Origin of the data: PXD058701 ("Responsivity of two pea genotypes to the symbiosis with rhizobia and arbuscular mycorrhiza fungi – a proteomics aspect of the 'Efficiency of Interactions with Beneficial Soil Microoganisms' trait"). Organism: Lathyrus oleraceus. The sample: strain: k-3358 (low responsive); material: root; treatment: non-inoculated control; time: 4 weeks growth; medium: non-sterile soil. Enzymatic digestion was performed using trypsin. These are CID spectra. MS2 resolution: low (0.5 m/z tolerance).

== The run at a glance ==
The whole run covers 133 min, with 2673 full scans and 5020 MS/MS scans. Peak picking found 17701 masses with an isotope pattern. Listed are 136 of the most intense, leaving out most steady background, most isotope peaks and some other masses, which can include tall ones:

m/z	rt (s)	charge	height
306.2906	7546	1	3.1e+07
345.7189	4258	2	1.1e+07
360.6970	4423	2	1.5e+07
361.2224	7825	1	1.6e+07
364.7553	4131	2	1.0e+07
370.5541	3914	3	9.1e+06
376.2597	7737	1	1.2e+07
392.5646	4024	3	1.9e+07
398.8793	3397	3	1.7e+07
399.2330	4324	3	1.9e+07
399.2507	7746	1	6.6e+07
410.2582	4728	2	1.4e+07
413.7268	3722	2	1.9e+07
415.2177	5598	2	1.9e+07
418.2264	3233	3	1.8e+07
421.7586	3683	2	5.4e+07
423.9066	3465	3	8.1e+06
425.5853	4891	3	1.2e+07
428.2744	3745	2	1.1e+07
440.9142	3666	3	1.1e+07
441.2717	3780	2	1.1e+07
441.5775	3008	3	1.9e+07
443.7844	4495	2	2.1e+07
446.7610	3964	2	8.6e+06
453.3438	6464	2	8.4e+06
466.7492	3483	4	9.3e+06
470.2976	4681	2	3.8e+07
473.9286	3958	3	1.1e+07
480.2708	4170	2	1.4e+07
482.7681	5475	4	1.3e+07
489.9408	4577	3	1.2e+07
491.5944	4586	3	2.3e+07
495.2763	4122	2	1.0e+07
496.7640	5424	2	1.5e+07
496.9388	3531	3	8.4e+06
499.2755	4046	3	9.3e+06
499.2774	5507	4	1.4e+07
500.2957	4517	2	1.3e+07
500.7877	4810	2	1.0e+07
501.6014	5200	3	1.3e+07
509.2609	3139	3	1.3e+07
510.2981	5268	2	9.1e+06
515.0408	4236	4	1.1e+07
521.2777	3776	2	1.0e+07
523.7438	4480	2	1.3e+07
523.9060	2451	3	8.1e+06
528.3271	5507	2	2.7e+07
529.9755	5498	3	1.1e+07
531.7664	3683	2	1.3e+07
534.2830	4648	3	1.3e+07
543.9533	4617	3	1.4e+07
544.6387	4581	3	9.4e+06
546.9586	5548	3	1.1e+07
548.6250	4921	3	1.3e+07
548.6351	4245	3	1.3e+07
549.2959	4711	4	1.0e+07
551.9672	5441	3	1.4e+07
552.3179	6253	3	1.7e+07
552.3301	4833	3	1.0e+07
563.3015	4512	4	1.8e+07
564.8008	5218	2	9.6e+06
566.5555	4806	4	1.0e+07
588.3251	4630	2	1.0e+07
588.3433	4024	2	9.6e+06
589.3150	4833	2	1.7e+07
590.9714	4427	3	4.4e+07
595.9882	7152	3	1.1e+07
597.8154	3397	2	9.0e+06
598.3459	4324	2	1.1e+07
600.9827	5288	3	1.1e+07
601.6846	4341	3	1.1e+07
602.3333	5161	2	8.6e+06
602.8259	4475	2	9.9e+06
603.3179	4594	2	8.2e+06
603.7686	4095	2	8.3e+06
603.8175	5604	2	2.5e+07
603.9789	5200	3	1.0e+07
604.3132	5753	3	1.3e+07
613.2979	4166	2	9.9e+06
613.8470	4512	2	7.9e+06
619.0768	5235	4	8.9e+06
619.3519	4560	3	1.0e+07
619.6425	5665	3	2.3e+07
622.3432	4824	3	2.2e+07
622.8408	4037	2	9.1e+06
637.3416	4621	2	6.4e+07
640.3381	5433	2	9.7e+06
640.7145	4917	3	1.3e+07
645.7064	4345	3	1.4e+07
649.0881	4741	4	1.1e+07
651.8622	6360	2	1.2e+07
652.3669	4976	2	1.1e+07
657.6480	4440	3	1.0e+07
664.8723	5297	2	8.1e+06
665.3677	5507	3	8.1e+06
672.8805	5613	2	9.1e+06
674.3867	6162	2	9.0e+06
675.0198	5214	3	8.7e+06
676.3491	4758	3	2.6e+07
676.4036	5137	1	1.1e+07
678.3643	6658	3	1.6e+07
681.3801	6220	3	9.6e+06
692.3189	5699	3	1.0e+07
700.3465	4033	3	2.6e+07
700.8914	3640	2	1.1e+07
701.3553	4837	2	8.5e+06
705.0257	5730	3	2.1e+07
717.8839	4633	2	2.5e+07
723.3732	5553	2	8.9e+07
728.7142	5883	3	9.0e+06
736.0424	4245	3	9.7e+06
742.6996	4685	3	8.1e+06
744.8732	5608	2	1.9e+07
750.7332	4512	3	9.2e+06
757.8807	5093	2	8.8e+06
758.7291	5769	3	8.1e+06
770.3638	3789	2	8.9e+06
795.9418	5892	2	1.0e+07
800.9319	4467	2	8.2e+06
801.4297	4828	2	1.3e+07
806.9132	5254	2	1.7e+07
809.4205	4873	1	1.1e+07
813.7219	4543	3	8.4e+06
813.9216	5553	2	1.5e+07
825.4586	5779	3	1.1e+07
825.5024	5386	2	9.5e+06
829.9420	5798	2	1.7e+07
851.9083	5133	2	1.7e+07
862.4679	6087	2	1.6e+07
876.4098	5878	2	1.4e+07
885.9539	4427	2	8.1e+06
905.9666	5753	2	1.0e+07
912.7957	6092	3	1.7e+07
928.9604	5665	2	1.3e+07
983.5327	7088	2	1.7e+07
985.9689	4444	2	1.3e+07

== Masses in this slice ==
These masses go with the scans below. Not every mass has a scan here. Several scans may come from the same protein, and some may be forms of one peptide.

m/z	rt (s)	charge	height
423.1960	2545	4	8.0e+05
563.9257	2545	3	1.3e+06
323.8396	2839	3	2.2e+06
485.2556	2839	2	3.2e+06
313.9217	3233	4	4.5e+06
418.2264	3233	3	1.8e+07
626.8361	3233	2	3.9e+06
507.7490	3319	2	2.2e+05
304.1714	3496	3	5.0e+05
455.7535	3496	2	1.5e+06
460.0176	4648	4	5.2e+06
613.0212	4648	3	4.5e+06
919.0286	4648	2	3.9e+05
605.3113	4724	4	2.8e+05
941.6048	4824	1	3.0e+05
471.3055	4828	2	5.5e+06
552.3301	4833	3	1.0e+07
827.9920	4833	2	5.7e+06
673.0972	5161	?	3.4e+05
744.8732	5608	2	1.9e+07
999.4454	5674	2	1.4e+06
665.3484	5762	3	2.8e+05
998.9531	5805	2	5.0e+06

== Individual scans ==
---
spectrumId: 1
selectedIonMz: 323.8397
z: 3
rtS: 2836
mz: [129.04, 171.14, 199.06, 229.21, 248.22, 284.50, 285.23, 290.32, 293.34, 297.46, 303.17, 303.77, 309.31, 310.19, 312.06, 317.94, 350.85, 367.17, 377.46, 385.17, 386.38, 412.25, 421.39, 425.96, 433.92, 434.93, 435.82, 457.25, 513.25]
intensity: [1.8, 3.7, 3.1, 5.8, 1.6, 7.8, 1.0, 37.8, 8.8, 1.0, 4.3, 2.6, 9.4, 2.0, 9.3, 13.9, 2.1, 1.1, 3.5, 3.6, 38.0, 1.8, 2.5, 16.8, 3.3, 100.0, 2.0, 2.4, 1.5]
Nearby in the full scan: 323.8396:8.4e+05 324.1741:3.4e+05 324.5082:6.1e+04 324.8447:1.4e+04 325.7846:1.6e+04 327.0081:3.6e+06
Marked peaks: y_7++ = 434.93; y_6++ = 386.38; y_7+++ = 290.32; y_7-H2O++ = 425.96; precursor-H2O+++ = 317.94; y_4++ = 293.34; y_3++ = 229.21; a_2 = 171.14; b_4 = 385.17; b_2 = 199.06; y_3 = 457.25; y_5++ = 350.85; b_5 = 513.25
Proposed sequence: TPADKFYK
Certainty: 99%
Also possible: none found

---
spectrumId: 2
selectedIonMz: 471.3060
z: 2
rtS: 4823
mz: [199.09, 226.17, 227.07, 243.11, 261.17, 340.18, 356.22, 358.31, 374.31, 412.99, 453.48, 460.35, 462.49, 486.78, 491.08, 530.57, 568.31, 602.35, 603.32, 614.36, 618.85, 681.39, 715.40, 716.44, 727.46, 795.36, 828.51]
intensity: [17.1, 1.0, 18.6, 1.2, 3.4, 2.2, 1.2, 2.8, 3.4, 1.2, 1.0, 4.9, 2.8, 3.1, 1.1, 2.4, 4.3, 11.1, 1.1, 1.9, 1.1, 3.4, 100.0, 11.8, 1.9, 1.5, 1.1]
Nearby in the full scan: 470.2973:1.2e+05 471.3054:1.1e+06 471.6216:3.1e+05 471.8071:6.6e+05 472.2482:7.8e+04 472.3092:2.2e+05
Marked peaks: y_6 = 715.40; b_2 = 227.07; a_2 = 199.09; y_6 isotope = 716.44; y_5 = 602.35; b_5 = 568.31; y_2 = 261.17; y_3 = 374.31; b_6 = 681.39; y_6++ = 358.31; precursor-H2O++ = 462.49; b_3 = 340.18; y_5 isotope = 603.32
Proposed sequence: LILEVINK
Certainty: 99%
Also possible: none found

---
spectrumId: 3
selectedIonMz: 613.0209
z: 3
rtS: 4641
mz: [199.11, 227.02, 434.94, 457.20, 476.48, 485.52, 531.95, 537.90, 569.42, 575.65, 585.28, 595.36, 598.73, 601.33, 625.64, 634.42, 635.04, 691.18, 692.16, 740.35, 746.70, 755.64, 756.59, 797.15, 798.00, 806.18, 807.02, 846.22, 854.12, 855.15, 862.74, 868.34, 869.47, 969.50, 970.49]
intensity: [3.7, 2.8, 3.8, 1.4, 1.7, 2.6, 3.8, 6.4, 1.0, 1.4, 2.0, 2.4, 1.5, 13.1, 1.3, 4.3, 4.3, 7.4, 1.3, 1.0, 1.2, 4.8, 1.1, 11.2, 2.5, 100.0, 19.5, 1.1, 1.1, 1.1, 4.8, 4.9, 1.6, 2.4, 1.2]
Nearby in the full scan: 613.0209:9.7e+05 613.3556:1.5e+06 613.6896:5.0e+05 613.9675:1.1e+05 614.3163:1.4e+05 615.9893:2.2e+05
Marked peaks: y_14++ = 806.18; y_14-H2O++ = 797.15; y_14+++ = 537.90; y_7 = 868.34; y_15++ = 862.74; y_11++ = 634.42; a_2 = 199.11; b_2 = 227.02; y_7 isotope = 869.47; b_7 = 740.35
Proposed sequence: LITELGIKTPADKFYK
Certainty: 99%
Also possible: none found

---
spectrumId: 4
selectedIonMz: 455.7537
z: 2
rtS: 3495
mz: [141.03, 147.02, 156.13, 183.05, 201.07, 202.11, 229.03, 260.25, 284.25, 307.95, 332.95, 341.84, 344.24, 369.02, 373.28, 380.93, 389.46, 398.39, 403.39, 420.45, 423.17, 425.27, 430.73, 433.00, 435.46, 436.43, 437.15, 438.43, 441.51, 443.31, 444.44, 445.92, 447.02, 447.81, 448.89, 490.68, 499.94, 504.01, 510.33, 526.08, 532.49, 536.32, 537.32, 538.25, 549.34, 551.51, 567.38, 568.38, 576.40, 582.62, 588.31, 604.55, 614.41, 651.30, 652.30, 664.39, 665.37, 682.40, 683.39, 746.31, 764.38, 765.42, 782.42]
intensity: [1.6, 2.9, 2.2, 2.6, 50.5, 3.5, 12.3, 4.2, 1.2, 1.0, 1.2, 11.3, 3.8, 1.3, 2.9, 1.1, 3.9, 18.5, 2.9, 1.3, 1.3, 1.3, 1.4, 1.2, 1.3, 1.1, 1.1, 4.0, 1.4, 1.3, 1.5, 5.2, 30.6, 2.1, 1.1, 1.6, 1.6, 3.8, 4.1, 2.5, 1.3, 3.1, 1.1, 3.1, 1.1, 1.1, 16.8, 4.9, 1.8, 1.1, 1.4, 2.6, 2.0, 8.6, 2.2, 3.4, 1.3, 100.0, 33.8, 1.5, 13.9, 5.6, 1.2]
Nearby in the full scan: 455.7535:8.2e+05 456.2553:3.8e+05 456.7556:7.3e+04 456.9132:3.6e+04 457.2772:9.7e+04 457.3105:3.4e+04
Marked peaks: y_6 = 682.40; a_2 = 201.07; y_6 isotope = 683.39; precursor-H2O++ = 447.02; y_7++ = 398.39; y_5 = 567.38; b_7 = 764.38; b_2 = 229.03; y_6++ = 341.84; b_6 = 651.30; b_7 isotope = 765.42; y_5 isotope = 568.38; y_2 = 260.25; y_4 = 510.33; b_3 = 344.24; y_6-H2O = 664.39; b_5 = 538.25; y_3 = 373.28; y_1 = 147.02; b_6 isotope = 652.30
Proposed sequence: DIDGHLLK
Certainty: 85%
Also possible: DIDGHLIK (15%)
Mass alone cannot separate the I and L versions.

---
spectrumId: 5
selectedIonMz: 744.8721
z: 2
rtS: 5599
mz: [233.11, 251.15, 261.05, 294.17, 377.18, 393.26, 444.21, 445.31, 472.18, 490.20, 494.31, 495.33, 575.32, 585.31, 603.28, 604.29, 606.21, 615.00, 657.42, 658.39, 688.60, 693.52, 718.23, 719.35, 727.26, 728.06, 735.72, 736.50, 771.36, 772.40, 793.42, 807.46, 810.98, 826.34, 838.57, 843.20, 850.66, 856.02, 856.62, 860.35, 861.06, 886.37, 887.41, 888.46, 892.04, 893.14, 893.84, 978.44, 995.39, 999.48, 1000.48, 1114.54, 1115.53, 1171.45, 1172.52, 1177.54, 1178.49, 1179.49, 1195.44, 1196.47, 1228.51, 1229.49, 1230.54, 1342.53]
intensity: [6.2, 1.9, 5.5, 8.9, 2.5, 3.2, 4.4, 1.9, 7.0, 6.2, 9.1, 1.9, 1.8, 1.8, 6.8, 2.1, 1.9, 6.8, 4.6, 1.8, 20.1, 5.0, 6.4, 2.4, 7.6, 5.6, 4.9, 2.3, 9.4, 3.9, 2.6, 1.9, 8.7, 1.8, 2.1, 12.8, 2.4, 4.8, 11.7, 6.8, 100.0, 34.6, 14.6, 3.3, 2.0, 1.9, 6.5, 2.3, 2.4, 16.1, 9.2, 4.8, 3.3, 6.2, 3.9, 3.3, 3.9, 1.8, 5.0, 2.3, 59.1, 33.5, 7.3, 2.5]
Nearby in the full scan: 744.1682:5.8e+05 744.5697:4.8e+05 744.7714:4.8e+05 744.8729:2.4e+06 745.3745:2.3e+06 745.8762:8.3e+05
Marked peaks: y_11 = 1228.51; y_7 = 886.37; y_11 isotope = 1229.49; y_12++ = 688.60; y_8 = 999.48; y_7 isotope = 887.41; y_6 = 771.36; y_8 isotope = 1000.48; y_4 = 494.31; y_2 = 294.17; b_5-H2O = 472.18; y_11++ = 615.00; b_6 = 603.28; b_7 = 718.23; a_2 = 233.11; y_10 = 1171.45; b_5 = 490.20; b_2 = 261.05; b_11 = 1195.44; y_9 = 1114.54; y_5 = 657.42; y_10 isotope = 1172.52; y_6 isotope = 772.40; b_11-NH3 = 1178.49; b_11-H2O = 1177.54; y_9 isotope = 1115.53; y_3 = 393.26; b_12 = 1342.53; b_7 isotope = 719.35; b_9 = 995.39; b_9-NH3 = 978.44; b_11 isotope = 1196.47; b_6 isotope = 604.29; y_4 isotope = 495.33; b_6-H2O = 585.31; y_5 isotope = 658.39; b_11-NH3 isotope = 1179.49
Proposed sequence: LFGGDIDNYTVFK
Certainty: 99%
Also possible: none found

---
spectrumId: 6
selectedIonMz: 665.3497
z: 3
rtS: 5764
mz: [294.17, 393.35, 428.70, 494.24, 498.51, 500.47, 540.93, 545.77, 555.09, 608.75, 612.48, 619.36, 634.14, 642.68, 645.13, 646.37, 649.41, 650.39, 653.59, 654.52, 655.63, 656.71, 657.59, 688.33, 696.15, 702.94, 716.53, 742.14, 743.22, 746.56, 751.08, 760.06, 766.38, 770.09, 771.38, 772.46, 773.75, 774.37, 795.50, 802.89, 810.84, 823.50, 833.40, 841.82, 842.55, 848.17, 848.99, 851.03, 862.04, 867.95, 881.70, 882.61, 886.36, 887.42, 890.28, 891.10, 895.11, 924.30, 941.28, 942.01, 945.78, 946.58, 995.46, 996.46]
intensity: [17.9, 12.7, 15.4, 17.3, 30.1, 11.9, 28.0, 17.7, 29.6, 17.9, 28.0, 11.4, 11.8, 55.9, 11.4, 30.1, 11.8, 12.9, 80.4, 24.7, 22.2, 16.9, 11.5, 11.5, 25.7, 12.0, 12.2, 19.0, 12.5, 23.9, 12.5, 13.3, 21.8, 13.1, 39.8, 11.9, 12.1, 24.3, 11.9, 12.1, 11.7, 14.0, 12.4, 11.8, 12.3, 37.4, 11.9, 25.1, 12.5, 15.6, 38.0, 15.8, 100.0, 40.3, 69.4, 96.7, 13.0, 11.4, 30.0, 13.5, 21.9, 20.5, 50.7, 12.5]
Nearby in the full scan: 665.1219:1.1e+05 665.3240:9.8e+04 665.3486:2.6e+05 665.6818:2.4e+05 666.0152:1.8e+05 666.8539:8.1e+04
Against scan 5, the neutral mass is about 505.30 Da heavier. Recurring here: that scan's y_2, y_3, y_4, y_6, y_7 and y_12++. Moved by the same mass: that scan's b_2 to 766.38 (b_6 here), b_5 to 995.46 (b_9 here).
Marked peaks: y_7 = 886.36; y_15++ = 890.28; b_9 = 995.46; y_7 isotope = 887.42; y_6 = 771.38; b_9++ = 498.51; y_16++ = 941.28; b_10++ = 555.09; b_11++ = 612.48; b_15++ = 851.03; b_6 = 766.38; y_2 = 294.17; y_4 = 494.24; b_7 = 823.50; y_3 = 393.35; b_13++ = 751.08; b_9 isotope = 996.46; y_8++ = 500.47; y_6 isotope = 772.46; y_12++ = 688.33; b_5 = 619.36
Proposed sequence: ITYKLFGGDIDNYTVFK
Certainty: 99%
Also possible: none found

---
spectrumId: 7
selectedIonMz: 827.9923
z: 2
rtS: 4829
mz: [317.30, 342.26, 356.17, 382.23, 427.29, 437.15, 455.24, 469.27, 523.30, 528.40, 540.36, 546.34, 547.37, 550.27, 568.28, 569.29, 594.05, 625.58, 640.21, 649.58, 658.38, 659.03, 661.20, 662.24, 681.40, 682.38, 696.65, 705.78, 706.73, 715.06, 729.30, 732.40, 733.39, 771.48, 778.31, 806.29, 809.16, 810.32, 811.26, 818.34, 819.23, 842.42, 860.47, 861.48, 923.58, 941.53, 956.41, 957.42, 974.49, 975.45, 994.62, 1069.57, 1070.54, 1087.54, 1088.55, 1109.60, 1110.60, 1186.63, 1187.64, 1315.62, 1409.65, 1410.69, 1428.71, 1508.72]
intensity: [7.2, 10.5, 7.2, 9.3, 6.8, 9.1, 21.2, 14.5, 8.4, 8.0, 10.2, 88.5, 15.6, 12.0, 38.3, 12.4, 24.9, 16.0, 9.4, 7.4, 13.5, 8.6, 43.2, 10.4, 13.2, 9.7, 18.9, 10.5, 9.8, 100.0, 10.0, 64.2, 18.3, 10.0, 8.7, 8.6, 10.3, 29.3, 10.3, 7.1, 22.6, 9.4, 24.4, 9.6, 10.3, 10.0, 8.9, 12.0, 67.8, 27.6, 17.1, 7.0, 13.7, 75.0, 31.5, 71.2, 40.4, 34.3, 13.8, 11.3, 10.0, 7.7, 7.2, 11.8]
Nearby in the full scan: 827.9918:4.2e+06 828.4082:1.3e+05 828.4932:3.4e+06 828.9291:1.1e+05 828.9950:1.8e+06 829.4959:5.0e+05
Relative to scan 2, this peptide measures about 713.37 Da heavier. Shared peaks include that scan's b_5 and b_6. Moved by the same mass, divided by the ion's charge: scan 2's y_2 to 974.49 (y_10 here), y_3 to 1087.54 (y_11 here), y_5 to 1315.62 (y_13 here), y_6 to 1428.71 (y_14 here), y_6++ to 715.06 (y_14++ here).
Marked peaks: y_14++ = 715.06; y_6 = 546.34; y_11 = 1087.54; b_10 = 1109.60; y_10 = 974.49; y_8 = 732.40; y_7 = 661.20; b_10 isotope = 1110.60; b_5 = 568.28; y_12 = 1186.63; y_11 isotope = 1088.55; y_10 isotope = 975.45; y_12++ = 594.05; y_9 = 860.47; precursor-H2O++ = 819.23; y_8 isotope = 733.39; b_9 = 994.62; y_6 isotope = 547.37; b_4 = 469.27; y_12 isotope = 1187.64; y_11-NH3 = 1070.54; y_13++ = 658.38; b_6 = 681.40; b_5 isotope = 569.29; b_5-H2O = 550.27; y_10-NH3 = 957.42; b_15 = 1508.72; y_13 = 1315.62; y_7 isotope = 662.24; b_8 = 923.58; a_5 = 540.36; y_15++ = 771.48; b_14 = 1409.65; y_9 isotope = 861.48; y_9-H2O = 842.42; y_13-H2O++ = 649.58; y_3 = 317.30; y_14 = 1428.71; y_11-H2O = 1069.57
Proposed sequence: LILEVINKADGTAAVK
Certainty: 99%
Also possible: none found

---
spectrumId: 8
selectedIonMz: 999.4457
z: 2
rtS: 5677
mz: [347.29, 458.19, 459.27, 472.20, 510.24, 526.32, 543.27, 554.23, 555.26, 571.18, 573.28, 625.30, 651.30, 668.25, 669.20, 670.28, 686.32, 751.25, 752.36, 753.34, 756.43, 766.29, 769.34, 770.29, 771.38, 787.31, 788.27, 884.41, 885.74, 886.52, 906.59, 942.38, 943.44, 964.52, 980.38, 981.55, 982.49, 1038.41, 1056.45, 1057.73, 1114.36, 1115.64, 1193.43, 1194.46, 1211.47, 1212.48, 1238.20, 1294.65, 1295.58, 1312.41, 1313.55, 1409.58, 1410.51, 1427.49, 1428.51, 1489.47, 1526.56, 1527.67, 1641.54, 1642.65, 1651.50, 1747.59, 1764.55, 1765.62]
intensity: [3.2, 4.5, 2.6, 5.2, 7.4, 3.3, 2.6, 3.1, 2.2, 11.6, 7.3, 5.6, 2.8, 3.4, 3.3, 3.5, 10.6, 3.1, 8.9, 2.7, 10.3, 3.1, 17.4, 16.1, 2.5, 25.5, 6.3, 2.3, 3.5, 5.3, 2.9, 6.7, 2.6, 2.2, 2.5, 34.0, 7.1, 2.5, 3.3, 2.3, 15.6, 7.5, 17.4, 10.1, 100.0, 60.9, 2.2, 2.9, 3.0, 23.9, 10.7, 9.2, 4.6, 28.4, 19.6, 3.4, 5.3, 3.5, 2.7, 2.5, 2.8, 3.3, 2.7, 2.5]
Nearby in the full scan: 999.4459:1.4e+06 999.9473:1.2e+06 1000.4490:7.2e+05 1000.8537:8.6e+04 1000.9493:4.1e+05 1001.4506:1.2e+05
Marked peaks: y_10 = 1211.47; y_10 isotope = 1212.48; y_12 = 1427.49; b_7 = 787.31; y_11 = 1312.41; y_12 isotope = 1428.51; y_10-H2O = 1193.43; b_7-H2O = 769.34; y_9 = 1114.36; b_5 = 571.18; y_11 isotope = 1313.55; b_6 = 686.32; y_6 = 756.43; y_12-H2O = 1409.58; y_4 = 510.24; y_7 = 942.38; b_7 isotope = 788.27; y_5 = 625.30; y_13 = 1526.56; b_4 = 472.20; y_15++ = 885.74; y_13 isotope = 1527.67; b_6-H2O = 668.25; b_15-NH3 = 1747.59; b_10 = 1056.45; y_3 = 347.29; b_5-NH3 = 554.23; y_11-NH3 = 1295.58; y_11-H2O = 1294.65; b_14 = 1651.50; y_14 = 1641.54; b_15 = 1764.55; a_5 = 543.27; y_7 isotope = 943.44; b_15 isotope = 1765.62; y_14 isotope = 1642.65; b_10-H2O = 1038.41; b_8 = 884.41
Proposed sequence: INEDVDTPN(+0.98)GWMDYLSK
Certainty: 85%
Also possible: none found

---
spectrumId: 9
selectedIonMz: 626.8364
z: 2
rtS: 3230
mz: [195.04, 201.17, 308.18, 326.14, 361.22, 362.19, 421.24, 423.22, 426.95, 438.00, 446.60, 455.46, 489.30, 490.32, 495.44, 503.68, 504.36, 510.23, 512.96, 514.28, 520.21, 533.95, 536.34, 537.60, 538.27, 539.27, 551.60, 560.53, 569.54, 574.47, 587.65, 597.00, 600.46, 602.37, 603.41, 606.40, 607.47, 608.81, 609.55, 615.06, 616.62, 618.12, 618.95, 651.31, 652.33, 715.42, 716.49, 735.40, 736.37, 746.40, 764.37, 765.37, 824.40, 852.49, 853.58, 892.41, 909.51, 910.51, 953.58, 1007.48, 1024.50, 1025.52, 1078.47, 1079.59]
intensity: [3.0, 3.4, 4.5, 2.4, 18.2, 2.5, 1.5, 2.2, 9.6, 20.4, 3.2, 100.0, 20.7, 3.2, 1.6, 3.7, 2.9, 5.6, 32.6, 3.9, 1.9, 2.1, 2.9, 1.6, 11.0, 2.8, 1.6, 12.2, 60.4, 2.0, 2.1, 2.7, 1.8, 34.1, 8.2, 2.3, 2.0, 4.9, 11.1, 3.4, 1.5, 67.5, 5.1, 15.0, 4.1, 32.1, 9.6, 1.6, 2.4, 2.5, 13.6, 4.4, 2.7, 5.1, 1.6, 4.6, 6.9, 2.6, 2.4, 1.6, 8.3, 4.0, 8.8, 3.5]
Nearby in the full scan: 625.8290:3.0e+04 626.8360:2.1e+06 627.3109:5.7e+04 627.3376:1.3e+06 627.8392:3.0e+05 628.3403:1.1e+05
Compared with scan 4, this peptide measures about 342.17 Da heavier. Shared peaks include that scan's b_5, b_6 and b_7. Shifted by that mass: scan 4's y_1 to 489.30 (y_4 here), y_2 to 602.37 (y_5 here), y_3 to 715.42 (y_6 here), y_4 to 852.49 (y_7 here), y_5 to 909.51 (y_8 here).
Marked peaks: y_8++ = 455.46; precursor-H2O++ = 618.12; y_10++ = 569.54; y_5 = 602.37; y_9++ = 512.96; y_6 = 715.42; y_4 = 489.30; y_3 = 361.22; b_6 = 651.31; b_7 = 764.37; y_10-H2O++ = 560.53; b_5 = 538.27; y_6 isotope = 716.49; y_7++ = 426.95; b_10 = 1078.47; y_9 = 1024.50; y_5 isotope = 603.41; y_8 = 909.51; a_5 = 510.23; y_7 = 852.49; b_7 isotope = 765.37; b_6 isotope = 652.33; y_9 isotope = 1025.52; b_10 isotope = 1079.59; a_2 = 201.17; y_4 isotope = 490.32; b_5 isotope = 539.27; y_8 isotope = 910.51; b_7-H2O = 746.40; y_3 isotope = 362.19; b_3-H2O = 326.14; a_7 = 736.37; b_5-H2O = 520.21; y_7 isotope = 853.58
Proposed sequence: DIDGHLLKGER
Certainty: 99%
Also possible: none found

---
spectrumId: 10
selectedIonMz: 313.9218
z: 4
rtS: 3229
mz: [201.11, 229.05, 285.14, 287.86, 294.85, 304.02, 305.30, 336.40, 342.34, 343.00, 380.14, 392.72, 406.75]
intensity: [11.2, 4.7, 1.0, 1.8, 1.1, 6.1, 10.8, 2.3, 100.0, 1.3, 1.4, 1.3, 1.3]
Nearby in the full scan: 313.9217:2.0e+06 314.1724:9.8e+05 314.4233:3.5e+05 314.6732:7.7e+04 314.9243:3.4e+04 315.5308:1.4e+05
Marked peaks: y_9+++ = 342.34; a_2 or b_4++ = 201.11; b_2 = 229.05
Proposed sequence: DIDGHLLKGER
Certainty: 98%
Also possible: none found

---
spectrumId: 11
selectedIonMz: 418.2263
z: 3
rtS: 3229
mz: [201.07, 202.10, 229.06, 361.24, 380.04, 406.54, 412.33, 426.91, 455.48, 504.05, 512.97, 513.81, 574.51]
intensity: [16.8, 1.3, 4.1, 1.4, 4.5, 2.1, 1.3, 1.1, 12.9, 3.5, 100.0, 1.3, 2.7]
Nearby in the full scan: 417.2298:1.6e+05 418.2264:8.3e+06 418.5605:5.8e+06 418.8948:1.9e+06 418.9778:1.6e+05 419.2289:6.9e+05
Marked peaks: y_9++ = 512.97; a_2 or b_4++ = 201.07; y_8++ = 455.48; y_10+++ = 380.04; b_2 = 229.06
Proposed sequence: DIDGHLLKGER
Certainty: 90%
Also possible: none found

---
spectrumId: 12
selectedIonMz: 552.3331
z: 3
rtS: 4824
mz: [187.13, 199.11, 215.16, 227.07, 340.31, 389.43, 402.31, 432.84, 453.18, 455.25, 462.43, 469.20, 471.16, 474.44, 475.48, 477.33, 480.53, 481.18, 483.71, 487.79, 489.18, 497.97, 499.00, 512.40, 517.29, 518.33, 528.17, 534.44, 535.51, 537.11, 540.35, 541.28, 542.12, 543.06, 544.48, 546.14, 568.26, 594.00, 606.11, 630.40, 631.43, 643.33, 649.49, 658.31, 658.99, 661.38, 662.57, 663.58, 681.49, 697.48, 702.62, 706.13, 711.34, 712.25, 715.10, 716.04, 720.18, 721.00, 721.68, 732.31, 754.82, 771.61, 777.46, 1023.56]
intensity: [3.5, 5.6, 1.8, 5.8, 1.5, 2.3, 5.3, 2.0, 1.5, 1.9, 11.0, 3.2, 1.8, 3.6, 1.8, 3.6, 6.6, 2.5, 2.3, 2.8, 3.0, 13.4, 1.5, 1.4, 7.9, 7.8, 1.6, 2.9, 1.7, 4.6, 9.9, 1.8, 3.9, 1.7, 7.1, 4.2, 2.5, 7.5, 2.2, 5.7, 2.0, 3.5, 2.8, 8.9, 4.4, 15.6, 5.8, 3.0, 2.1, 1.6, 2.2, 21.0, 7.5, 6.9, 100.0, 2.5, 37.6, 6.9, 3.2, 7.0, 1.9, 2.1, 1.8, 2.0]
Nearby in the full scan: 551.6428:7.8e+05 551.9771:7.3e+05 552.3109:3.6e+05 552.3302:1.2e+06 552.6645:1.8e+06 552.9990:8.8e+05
Same neutral mass as scan 7, at another charge and at about the same time. Shared peaks include scan 7's b_5, b_6, y_7, y_8, y_12++, y_13++, y_14++ and y_15++.
Marked peaks: y_14++ = 715.10; y_14-H2O++ or y_14-NH3++ = 706.13; y_7 = 661.38; b_9++ = 497.97; b_8++ = 462.43; a_5 = 540.35; y_13++ = 658.31; y_12++ = 594.00; y_11++ = 544.48; y_8 = 732.31; y_7 isotope = 662.57; b_2 = 227.07; a_2 = 199.11; y_7-H2O = 643.33; b_4 = 469.20; y_5 = 489.18; y_10++ = 487.79; b_5 = 568.26; b_6 = 681.49; y_15++ = 771.61
Proposed sequence: LILEVINKADGTAAVK
Certainty: 90%
Also possible: none found

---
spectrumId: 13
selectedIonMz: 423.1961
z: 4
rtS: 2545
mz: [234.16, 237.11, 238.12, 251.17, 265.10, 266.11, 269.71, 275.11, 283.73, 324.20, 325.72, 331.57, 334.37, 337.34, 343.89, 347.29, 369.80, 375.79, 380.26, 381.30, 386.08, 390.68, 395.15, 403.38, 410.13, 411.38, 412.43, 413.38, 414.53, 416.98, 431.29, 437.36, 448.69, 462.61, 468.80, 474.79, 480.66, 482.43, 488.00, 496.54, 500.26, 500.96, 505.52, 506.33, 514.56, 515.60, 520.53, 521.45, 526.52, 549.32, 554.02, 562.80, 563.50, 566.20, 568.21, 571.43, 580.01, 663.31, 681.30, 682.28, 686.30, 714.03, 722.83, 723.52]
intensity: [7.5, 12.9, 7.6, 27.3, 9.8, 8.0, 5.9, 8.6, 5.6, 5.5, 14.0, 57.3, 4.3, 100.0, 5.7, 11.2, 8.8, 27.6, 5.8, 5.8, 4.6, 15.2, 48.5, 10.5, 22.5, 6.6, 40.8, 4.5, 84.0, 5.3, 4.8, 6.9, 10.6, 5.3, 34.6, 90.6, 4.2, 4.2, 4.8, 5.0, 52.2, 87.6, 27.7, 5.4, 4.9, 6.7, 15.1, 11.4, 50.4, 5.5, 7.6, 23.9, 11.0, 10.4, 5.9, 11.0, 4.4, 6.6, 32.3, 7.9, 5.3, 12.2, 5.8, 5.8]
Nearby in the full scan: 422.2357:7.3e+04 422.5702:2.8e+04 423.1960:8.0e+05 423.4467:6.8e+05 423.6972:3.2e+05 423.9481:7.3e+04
Marked peaks: y_8+++ = 337.34; y_13+++ = 526.52; y_7++ = 412.43; b_6 = 681.30; y_8++ = 505.52; y_9+++ = 375.79; b_2 = 251.17; b_12-H2O++ = 714.03; y_3 = 347.29; b_9++ = 571.43; b_11+++ = 448.69; y_7-H2O++ = 403.38; b_5 = 566.20; b_6 isotope = 682.28; b_4 = 437.36; b_3 = 380.26; b_12++ = 722.83; y_5 = 549.32; y_6 = 686.30
Proposed sequence: LHEGEDWHHSDTVK
Certainty: 99%
Also possible: none found

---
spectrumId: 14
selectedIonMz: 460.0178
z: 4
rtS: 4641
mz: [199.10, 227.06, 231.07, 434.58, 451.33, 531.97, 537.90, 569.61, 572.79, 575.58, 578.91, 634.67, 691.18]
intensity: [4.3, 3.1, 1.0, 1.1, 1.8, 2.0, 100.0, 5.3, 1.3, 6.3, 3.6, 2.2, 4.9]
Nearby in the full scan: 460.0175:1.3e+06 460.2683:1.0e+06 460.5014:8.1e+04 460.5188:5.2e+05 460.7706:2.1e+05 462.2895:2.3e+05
The same neutral mass as scan 3, in a different charge state and at about the same time. Recurring here: that scan's b_2, y_11++ and y_14+++.
Marked peaks: y_14+++ = 537.90; y_15+++ = 575.58; a_2 = 199.10; b_2 = 227.06; y_11++ = 634.67
Proposed sequence: LITELGIKTPADKFYK
Certainty: 90%
Also possible: none found

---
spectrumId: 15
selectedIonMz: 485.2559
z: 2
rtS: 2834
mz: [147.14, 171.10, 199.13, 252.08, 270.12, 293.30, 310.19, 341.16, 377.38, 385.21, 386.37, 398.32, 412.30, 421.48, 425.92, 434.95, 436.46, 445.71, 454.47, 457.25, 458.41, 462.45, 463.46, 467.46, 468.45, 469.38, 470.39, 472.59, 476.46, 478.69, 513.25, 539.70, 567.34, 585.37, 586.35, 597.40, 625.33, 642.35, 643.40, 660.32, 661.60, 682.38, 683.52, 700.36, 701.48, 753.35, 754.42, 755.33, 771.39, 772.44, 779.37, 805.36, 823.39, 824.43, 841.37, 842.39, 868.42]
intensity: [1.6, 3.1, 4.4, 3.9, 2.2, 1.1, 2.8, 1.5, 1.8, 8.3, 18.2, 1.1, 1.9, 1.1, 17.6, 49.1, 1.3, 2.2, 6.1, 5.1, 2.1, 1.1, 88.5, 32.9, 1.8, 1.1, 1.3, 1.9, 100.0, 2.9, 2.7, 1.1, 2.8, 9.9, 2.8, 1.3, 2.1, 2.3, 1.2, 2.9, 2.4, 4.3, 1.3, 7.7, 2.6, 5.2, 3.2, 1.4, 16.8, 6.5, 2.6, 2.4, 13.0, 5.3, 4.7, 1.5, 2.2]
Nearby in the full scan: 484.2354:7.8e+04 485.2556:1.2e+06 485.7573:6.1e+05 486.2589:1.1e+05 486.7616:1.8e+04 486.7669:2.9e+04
Same neutral mass as scan 1, in a different charge state and at about the same time. Recurring here: that scan's b_2, b_4, b_5, y_3, y_6++ and y_7++.
Marked peaks: precursor-H2O++ = 476.46; y_7++ = 434.95; y_6++ = 386.37; y_7-H2O++ = 425.92; y_6 = 771.39; b_7 = 823.39; y_4 = 585.37; b_4 = 385.21; y_5 = 700.36; y_6 isotope = 772.44; b_7 isotope = 824.43; y_6-H2O = 753.35; y_3 = 457.25; b_2 = 199.13; y_5-H2O = 682.38; b_3-H2O = 252.08; a_2 = 171.10; b_6 = 660.32; y_2 = 310.19; y_4-H2O = 567.34; y_4 isotope = 586.35; b_5 = 513.25; y_5 isotope = 701.48; b_7-H2O = 805.36; b_6-H2O = 642.35; y_7 = 868.42; b_3 = 270.12; y_3 isotope = 458.41; y_1 = 147.14; y_5-H2O isotope = 683.52
Proposed sequence: TPADKFYK
Certainty: 99%
Also possible: none found

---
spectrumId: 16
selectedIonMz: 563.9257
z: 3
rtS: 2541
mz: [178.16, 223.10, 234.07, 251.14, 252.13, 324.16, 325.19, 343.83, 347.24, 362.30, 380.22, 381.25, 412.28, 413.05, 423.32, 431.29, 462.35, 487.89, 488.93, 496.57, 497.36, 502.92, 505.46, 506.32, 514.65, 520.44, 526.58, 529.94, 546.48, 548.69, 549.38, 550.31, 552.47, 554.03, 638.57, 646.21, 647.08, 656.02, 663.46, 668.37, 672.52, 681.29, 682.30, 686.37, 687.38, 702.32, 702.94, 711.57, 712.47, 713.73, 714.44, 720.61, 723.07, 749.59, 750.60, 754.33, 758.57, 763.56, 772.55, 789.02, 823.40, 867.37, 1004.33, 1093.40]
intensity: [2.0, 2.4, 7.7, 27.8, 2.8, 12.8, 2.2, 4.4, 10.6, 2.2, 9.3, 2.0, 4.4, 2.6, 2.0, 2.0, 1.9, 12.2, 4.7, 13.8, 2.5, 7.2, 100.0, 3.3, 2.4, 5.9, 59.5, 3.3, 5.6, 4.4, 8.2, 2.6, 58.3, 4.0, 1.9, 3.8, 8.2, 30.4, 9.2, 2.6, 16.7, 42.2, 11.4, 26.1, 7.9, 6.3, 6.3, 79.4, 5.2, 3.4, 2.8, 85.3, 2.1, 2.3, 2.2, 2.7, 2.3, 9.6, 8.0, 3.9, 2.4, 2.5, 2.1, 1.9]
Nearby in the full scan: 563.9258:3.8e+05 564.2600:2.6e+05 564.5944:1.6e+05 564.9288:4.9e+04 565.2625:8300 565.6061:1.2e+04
The same neutral mass as scan 13, in a different charge state and at about the same time. The peaks in common include that scan's b_3, b_6, y_3, y_5, y_6, y_7++, y_8++ and y_13+++.
Marked peaks: y_8++ = 505.46; y_12++ = 720.61; y_12-H2O++ = 711.57; y_13+++ = 526.58; b_6 = 681.29; y_11++ = 656.02; b_2 = 251.14; y_6 = 686.37; b_11++ = 672.52; y_8-H2O++ or y_8-NH3++ = 496.57; b_6 isotope = 682.30; y_3 = 347.24; b_13-H2O++ = 763.56; b_3 = 380.22; b_11-H2O++ = 663.46; y_11-H2O++ = 647.08; y_5 = 549.38; b_13++ = 772.55; y_6 isotope = 687.38; b_8++ = 502.92; y_7++ = 412.28; y_6++ = 343.83; y_13++ = 789.02; y_6-H2O = 668.37; y_5 isotope = 550.31; b_7 = 867.37; y_7 = 823.40; b_8 = 1004.33; b_3 isotope = 381.25; y_4 = 462.35
Proposed sequence: LHEGEDWHHSDTVK
Certainty: 99%
Also possible: none found

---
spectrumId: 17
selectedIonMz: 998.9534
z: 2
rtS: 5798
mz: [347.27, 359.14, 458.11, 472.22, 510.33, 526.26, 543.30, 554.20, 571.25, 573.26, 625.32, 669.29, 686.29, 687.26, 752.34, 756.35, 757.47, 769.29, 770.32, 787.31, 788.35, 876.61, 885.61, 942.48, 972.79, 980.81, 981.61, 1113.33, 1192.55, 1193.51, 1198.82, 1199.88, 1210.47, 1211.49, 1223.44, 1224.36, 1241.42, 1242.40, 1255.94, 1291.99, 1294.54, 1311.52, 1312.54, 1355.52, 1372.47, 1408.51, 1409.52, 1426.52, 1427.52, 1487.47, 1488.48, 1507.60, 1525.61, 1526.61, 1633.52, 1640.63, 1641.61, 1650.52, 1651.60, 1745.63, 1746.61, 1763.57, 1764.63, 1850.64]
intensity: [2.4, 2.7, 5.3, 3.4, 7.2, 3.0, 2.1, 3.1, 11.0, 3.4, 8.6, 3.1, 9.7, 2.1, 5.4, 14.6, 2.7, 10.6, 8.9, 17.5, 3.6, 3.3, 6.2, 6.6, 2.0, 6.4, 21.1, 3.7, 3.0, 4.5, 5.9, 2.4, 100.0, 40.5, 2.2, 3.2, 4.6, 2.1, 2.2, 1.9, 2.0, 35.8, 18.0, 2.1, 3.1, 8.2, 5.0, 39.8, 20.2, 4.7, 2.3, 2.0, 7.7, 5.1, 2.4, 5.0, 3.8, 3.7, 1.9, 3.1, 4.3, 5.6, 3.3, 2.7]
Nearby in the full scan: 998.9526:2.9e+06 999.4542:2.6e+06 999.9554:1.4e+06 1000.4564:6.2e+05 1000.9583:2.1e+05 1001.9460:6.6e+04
Against scan 8, the neutral mass is about 0.98 Da lighter. Recurring here: scan 8's b_6, b_7, y_3, y_4, y_5, y_6, y_7 and y_15++.
Marked peaks: y_10 = 1210.47; y_10 isotope = 1211.49; y_12 = 1426.52; y_11 = 1311.52; y_8-H2O or b_9-NH3 = 981.61; y_12 isotope = 1427.52; y_11 isotope = 1312.54; b_7 = 787.31; y_6 = 756.35; b_5 = 571.25; b_7-H2O = 769.29; b_6 = 686.29; y_5 = 625.32; y_12-H2O = 1408.51; y_13 = 1525.61; y_4 = 510.33; y_7 = 942.48; y_15++ = 885.61; b_15 = 1763.57; y_13 isotope = 1526.61; y_14 = 1640.63; b_13 = 1487.47; b_11 = 1241.42; y_10-NH3 = 1193.51; b_15-NH3 = 1746.61; y_14 isotope = 1641.61; y_9 = 1113.33; b_14 = 1650.52; b_7 isotope = 788.35; b_4 = 472.22; b_15 isotope = 1764.63; b_11-NH3 = 1224.36; b_6-NH3 = 669.29; b_15-H2O = 1745.63; b_5-NH3 = 554.20; b_12 = 1372.47; y_10-H2O = 1192.55; b_16 = 1850.64; y_6 isotope = 757.47; y_3 = 347.27; b_14-NH3 = 1633.52; b_13 isotope = 1488.48; b_11-H2O = 1223.44; b_6 isotope = 687.26; b_11 isotope = 1242.40; b_12-NH3 = 1355.52; a_5 = 543.30; y_13-H2O = 1507.60; y_11-NH3 = 1294.54; b_14 isotope = 1651.60
Proposed sequence: INEDVDTPNGWMDYLSK
Certainty: 99%
Also possible: none found

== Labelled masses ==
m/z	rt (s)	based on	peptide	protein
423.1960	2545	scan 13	LHEGEDWHHSDTVK	Bet v I/Major latex protein domain-containing protein (A0A9D4XIB7)
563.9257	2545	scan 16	LHEGEDWHHSDTVK	Bet v I/Major latex protein domain-containing protein (A0A9D4XIB7)
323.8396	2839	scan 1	TPADKFYK	Bet v I/Major latex protein domain-containing protein (A0A9D4XIB7)
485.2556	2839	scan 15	TPADKFYK	Bet v I/Major latex protein domain-containing protein (A0A9D4XIB7)
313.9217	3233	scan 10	DIDGHLLKGER	Bet v I/Major latex protein domain-containing protein (A0A9D4XIB7)
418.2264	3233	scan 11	DIDGHLLKGER	Bet v I/Major latex protein domain-containing protein (A0A9D4XIB7)
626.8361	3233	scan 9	DIDGHLLKGER	Bet v I/Major latex protein domain-containing protein (A0A9D4XIB7)
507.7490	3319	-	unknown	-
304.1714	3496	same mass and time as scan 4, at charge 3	DIDGHLLK	Bet v I/Major latex protein domain-containing protein (A0A9D4XIB7)
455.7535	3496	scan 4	DIDGHLLK	Bet v I/Major latex protein domain-containing protein (A0A9D4XIB7)
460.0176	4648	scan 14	LITELGIKTPADKFYK	Bet v I/Major latex protein domain-containing protein (A0A9D4XIB7)
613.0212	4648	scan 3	LITELGIKTPADKFYK	Bet v I/Major latex protein domain-containing protein (A0A9D4XIB7)
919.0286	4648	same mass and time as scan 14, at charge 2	LITELGIKTPADKFYK	Bet v I/Major latex protein domain-containing protein (A0A9D4XIB7)
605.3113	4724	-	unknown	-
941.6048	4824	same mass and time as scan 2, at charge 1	LILEVINK	Bet v I/Major latex protein domain-containing protein (A0A9D4XIB7)
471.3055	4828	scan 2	LILEVINK	Bet v I/Major latex protein domain-containing protein (A0A9D4XIB7)
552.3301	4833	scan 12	LILEVINKADGTAAVK	Bet v I/Major latex protein domain-containing protein (A0A9D4XIB7)
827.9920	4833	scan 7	LILEVINKADGTAAVK	Bet v I/Major latex protein domain-containing protein (A0A9D4XIB7)
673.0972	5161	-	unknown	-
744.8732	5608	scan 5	LFGGDIDNYTVFK	Bet v I/Major latex protein domain-containing protein (A0A9D4XIB7)
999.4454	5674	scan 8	INEDVDTPN(+0.98)GWMDYLSK	Bet v I/Major latex protein domain-containing protein (A0A9D4XIB7)
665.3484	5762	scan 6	ITYKLFGGDIDNYTVFK	Bet v I/Major latex protein domain-containing protein (A0A9D4XIB7)
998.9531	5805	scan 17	INEDVDTPNGWMDYLSK	Bet v I/Major latex protein domain-containing protein (A0A9D4XIB7)

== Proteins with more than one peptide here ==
- Scans 1, 2, 3, 4, 5, 6, 7, 8, 9, 10, 11, 12, 13, 14, 15, 16 and 17: 10 peptides of Bet v I/Major latex protein domain-containing protein (KIW84_044650, A0A9D4XIB7). These scans cover residues 7-22, 43-56, 83-115, 123-139 and 143-153 of its 156 residues.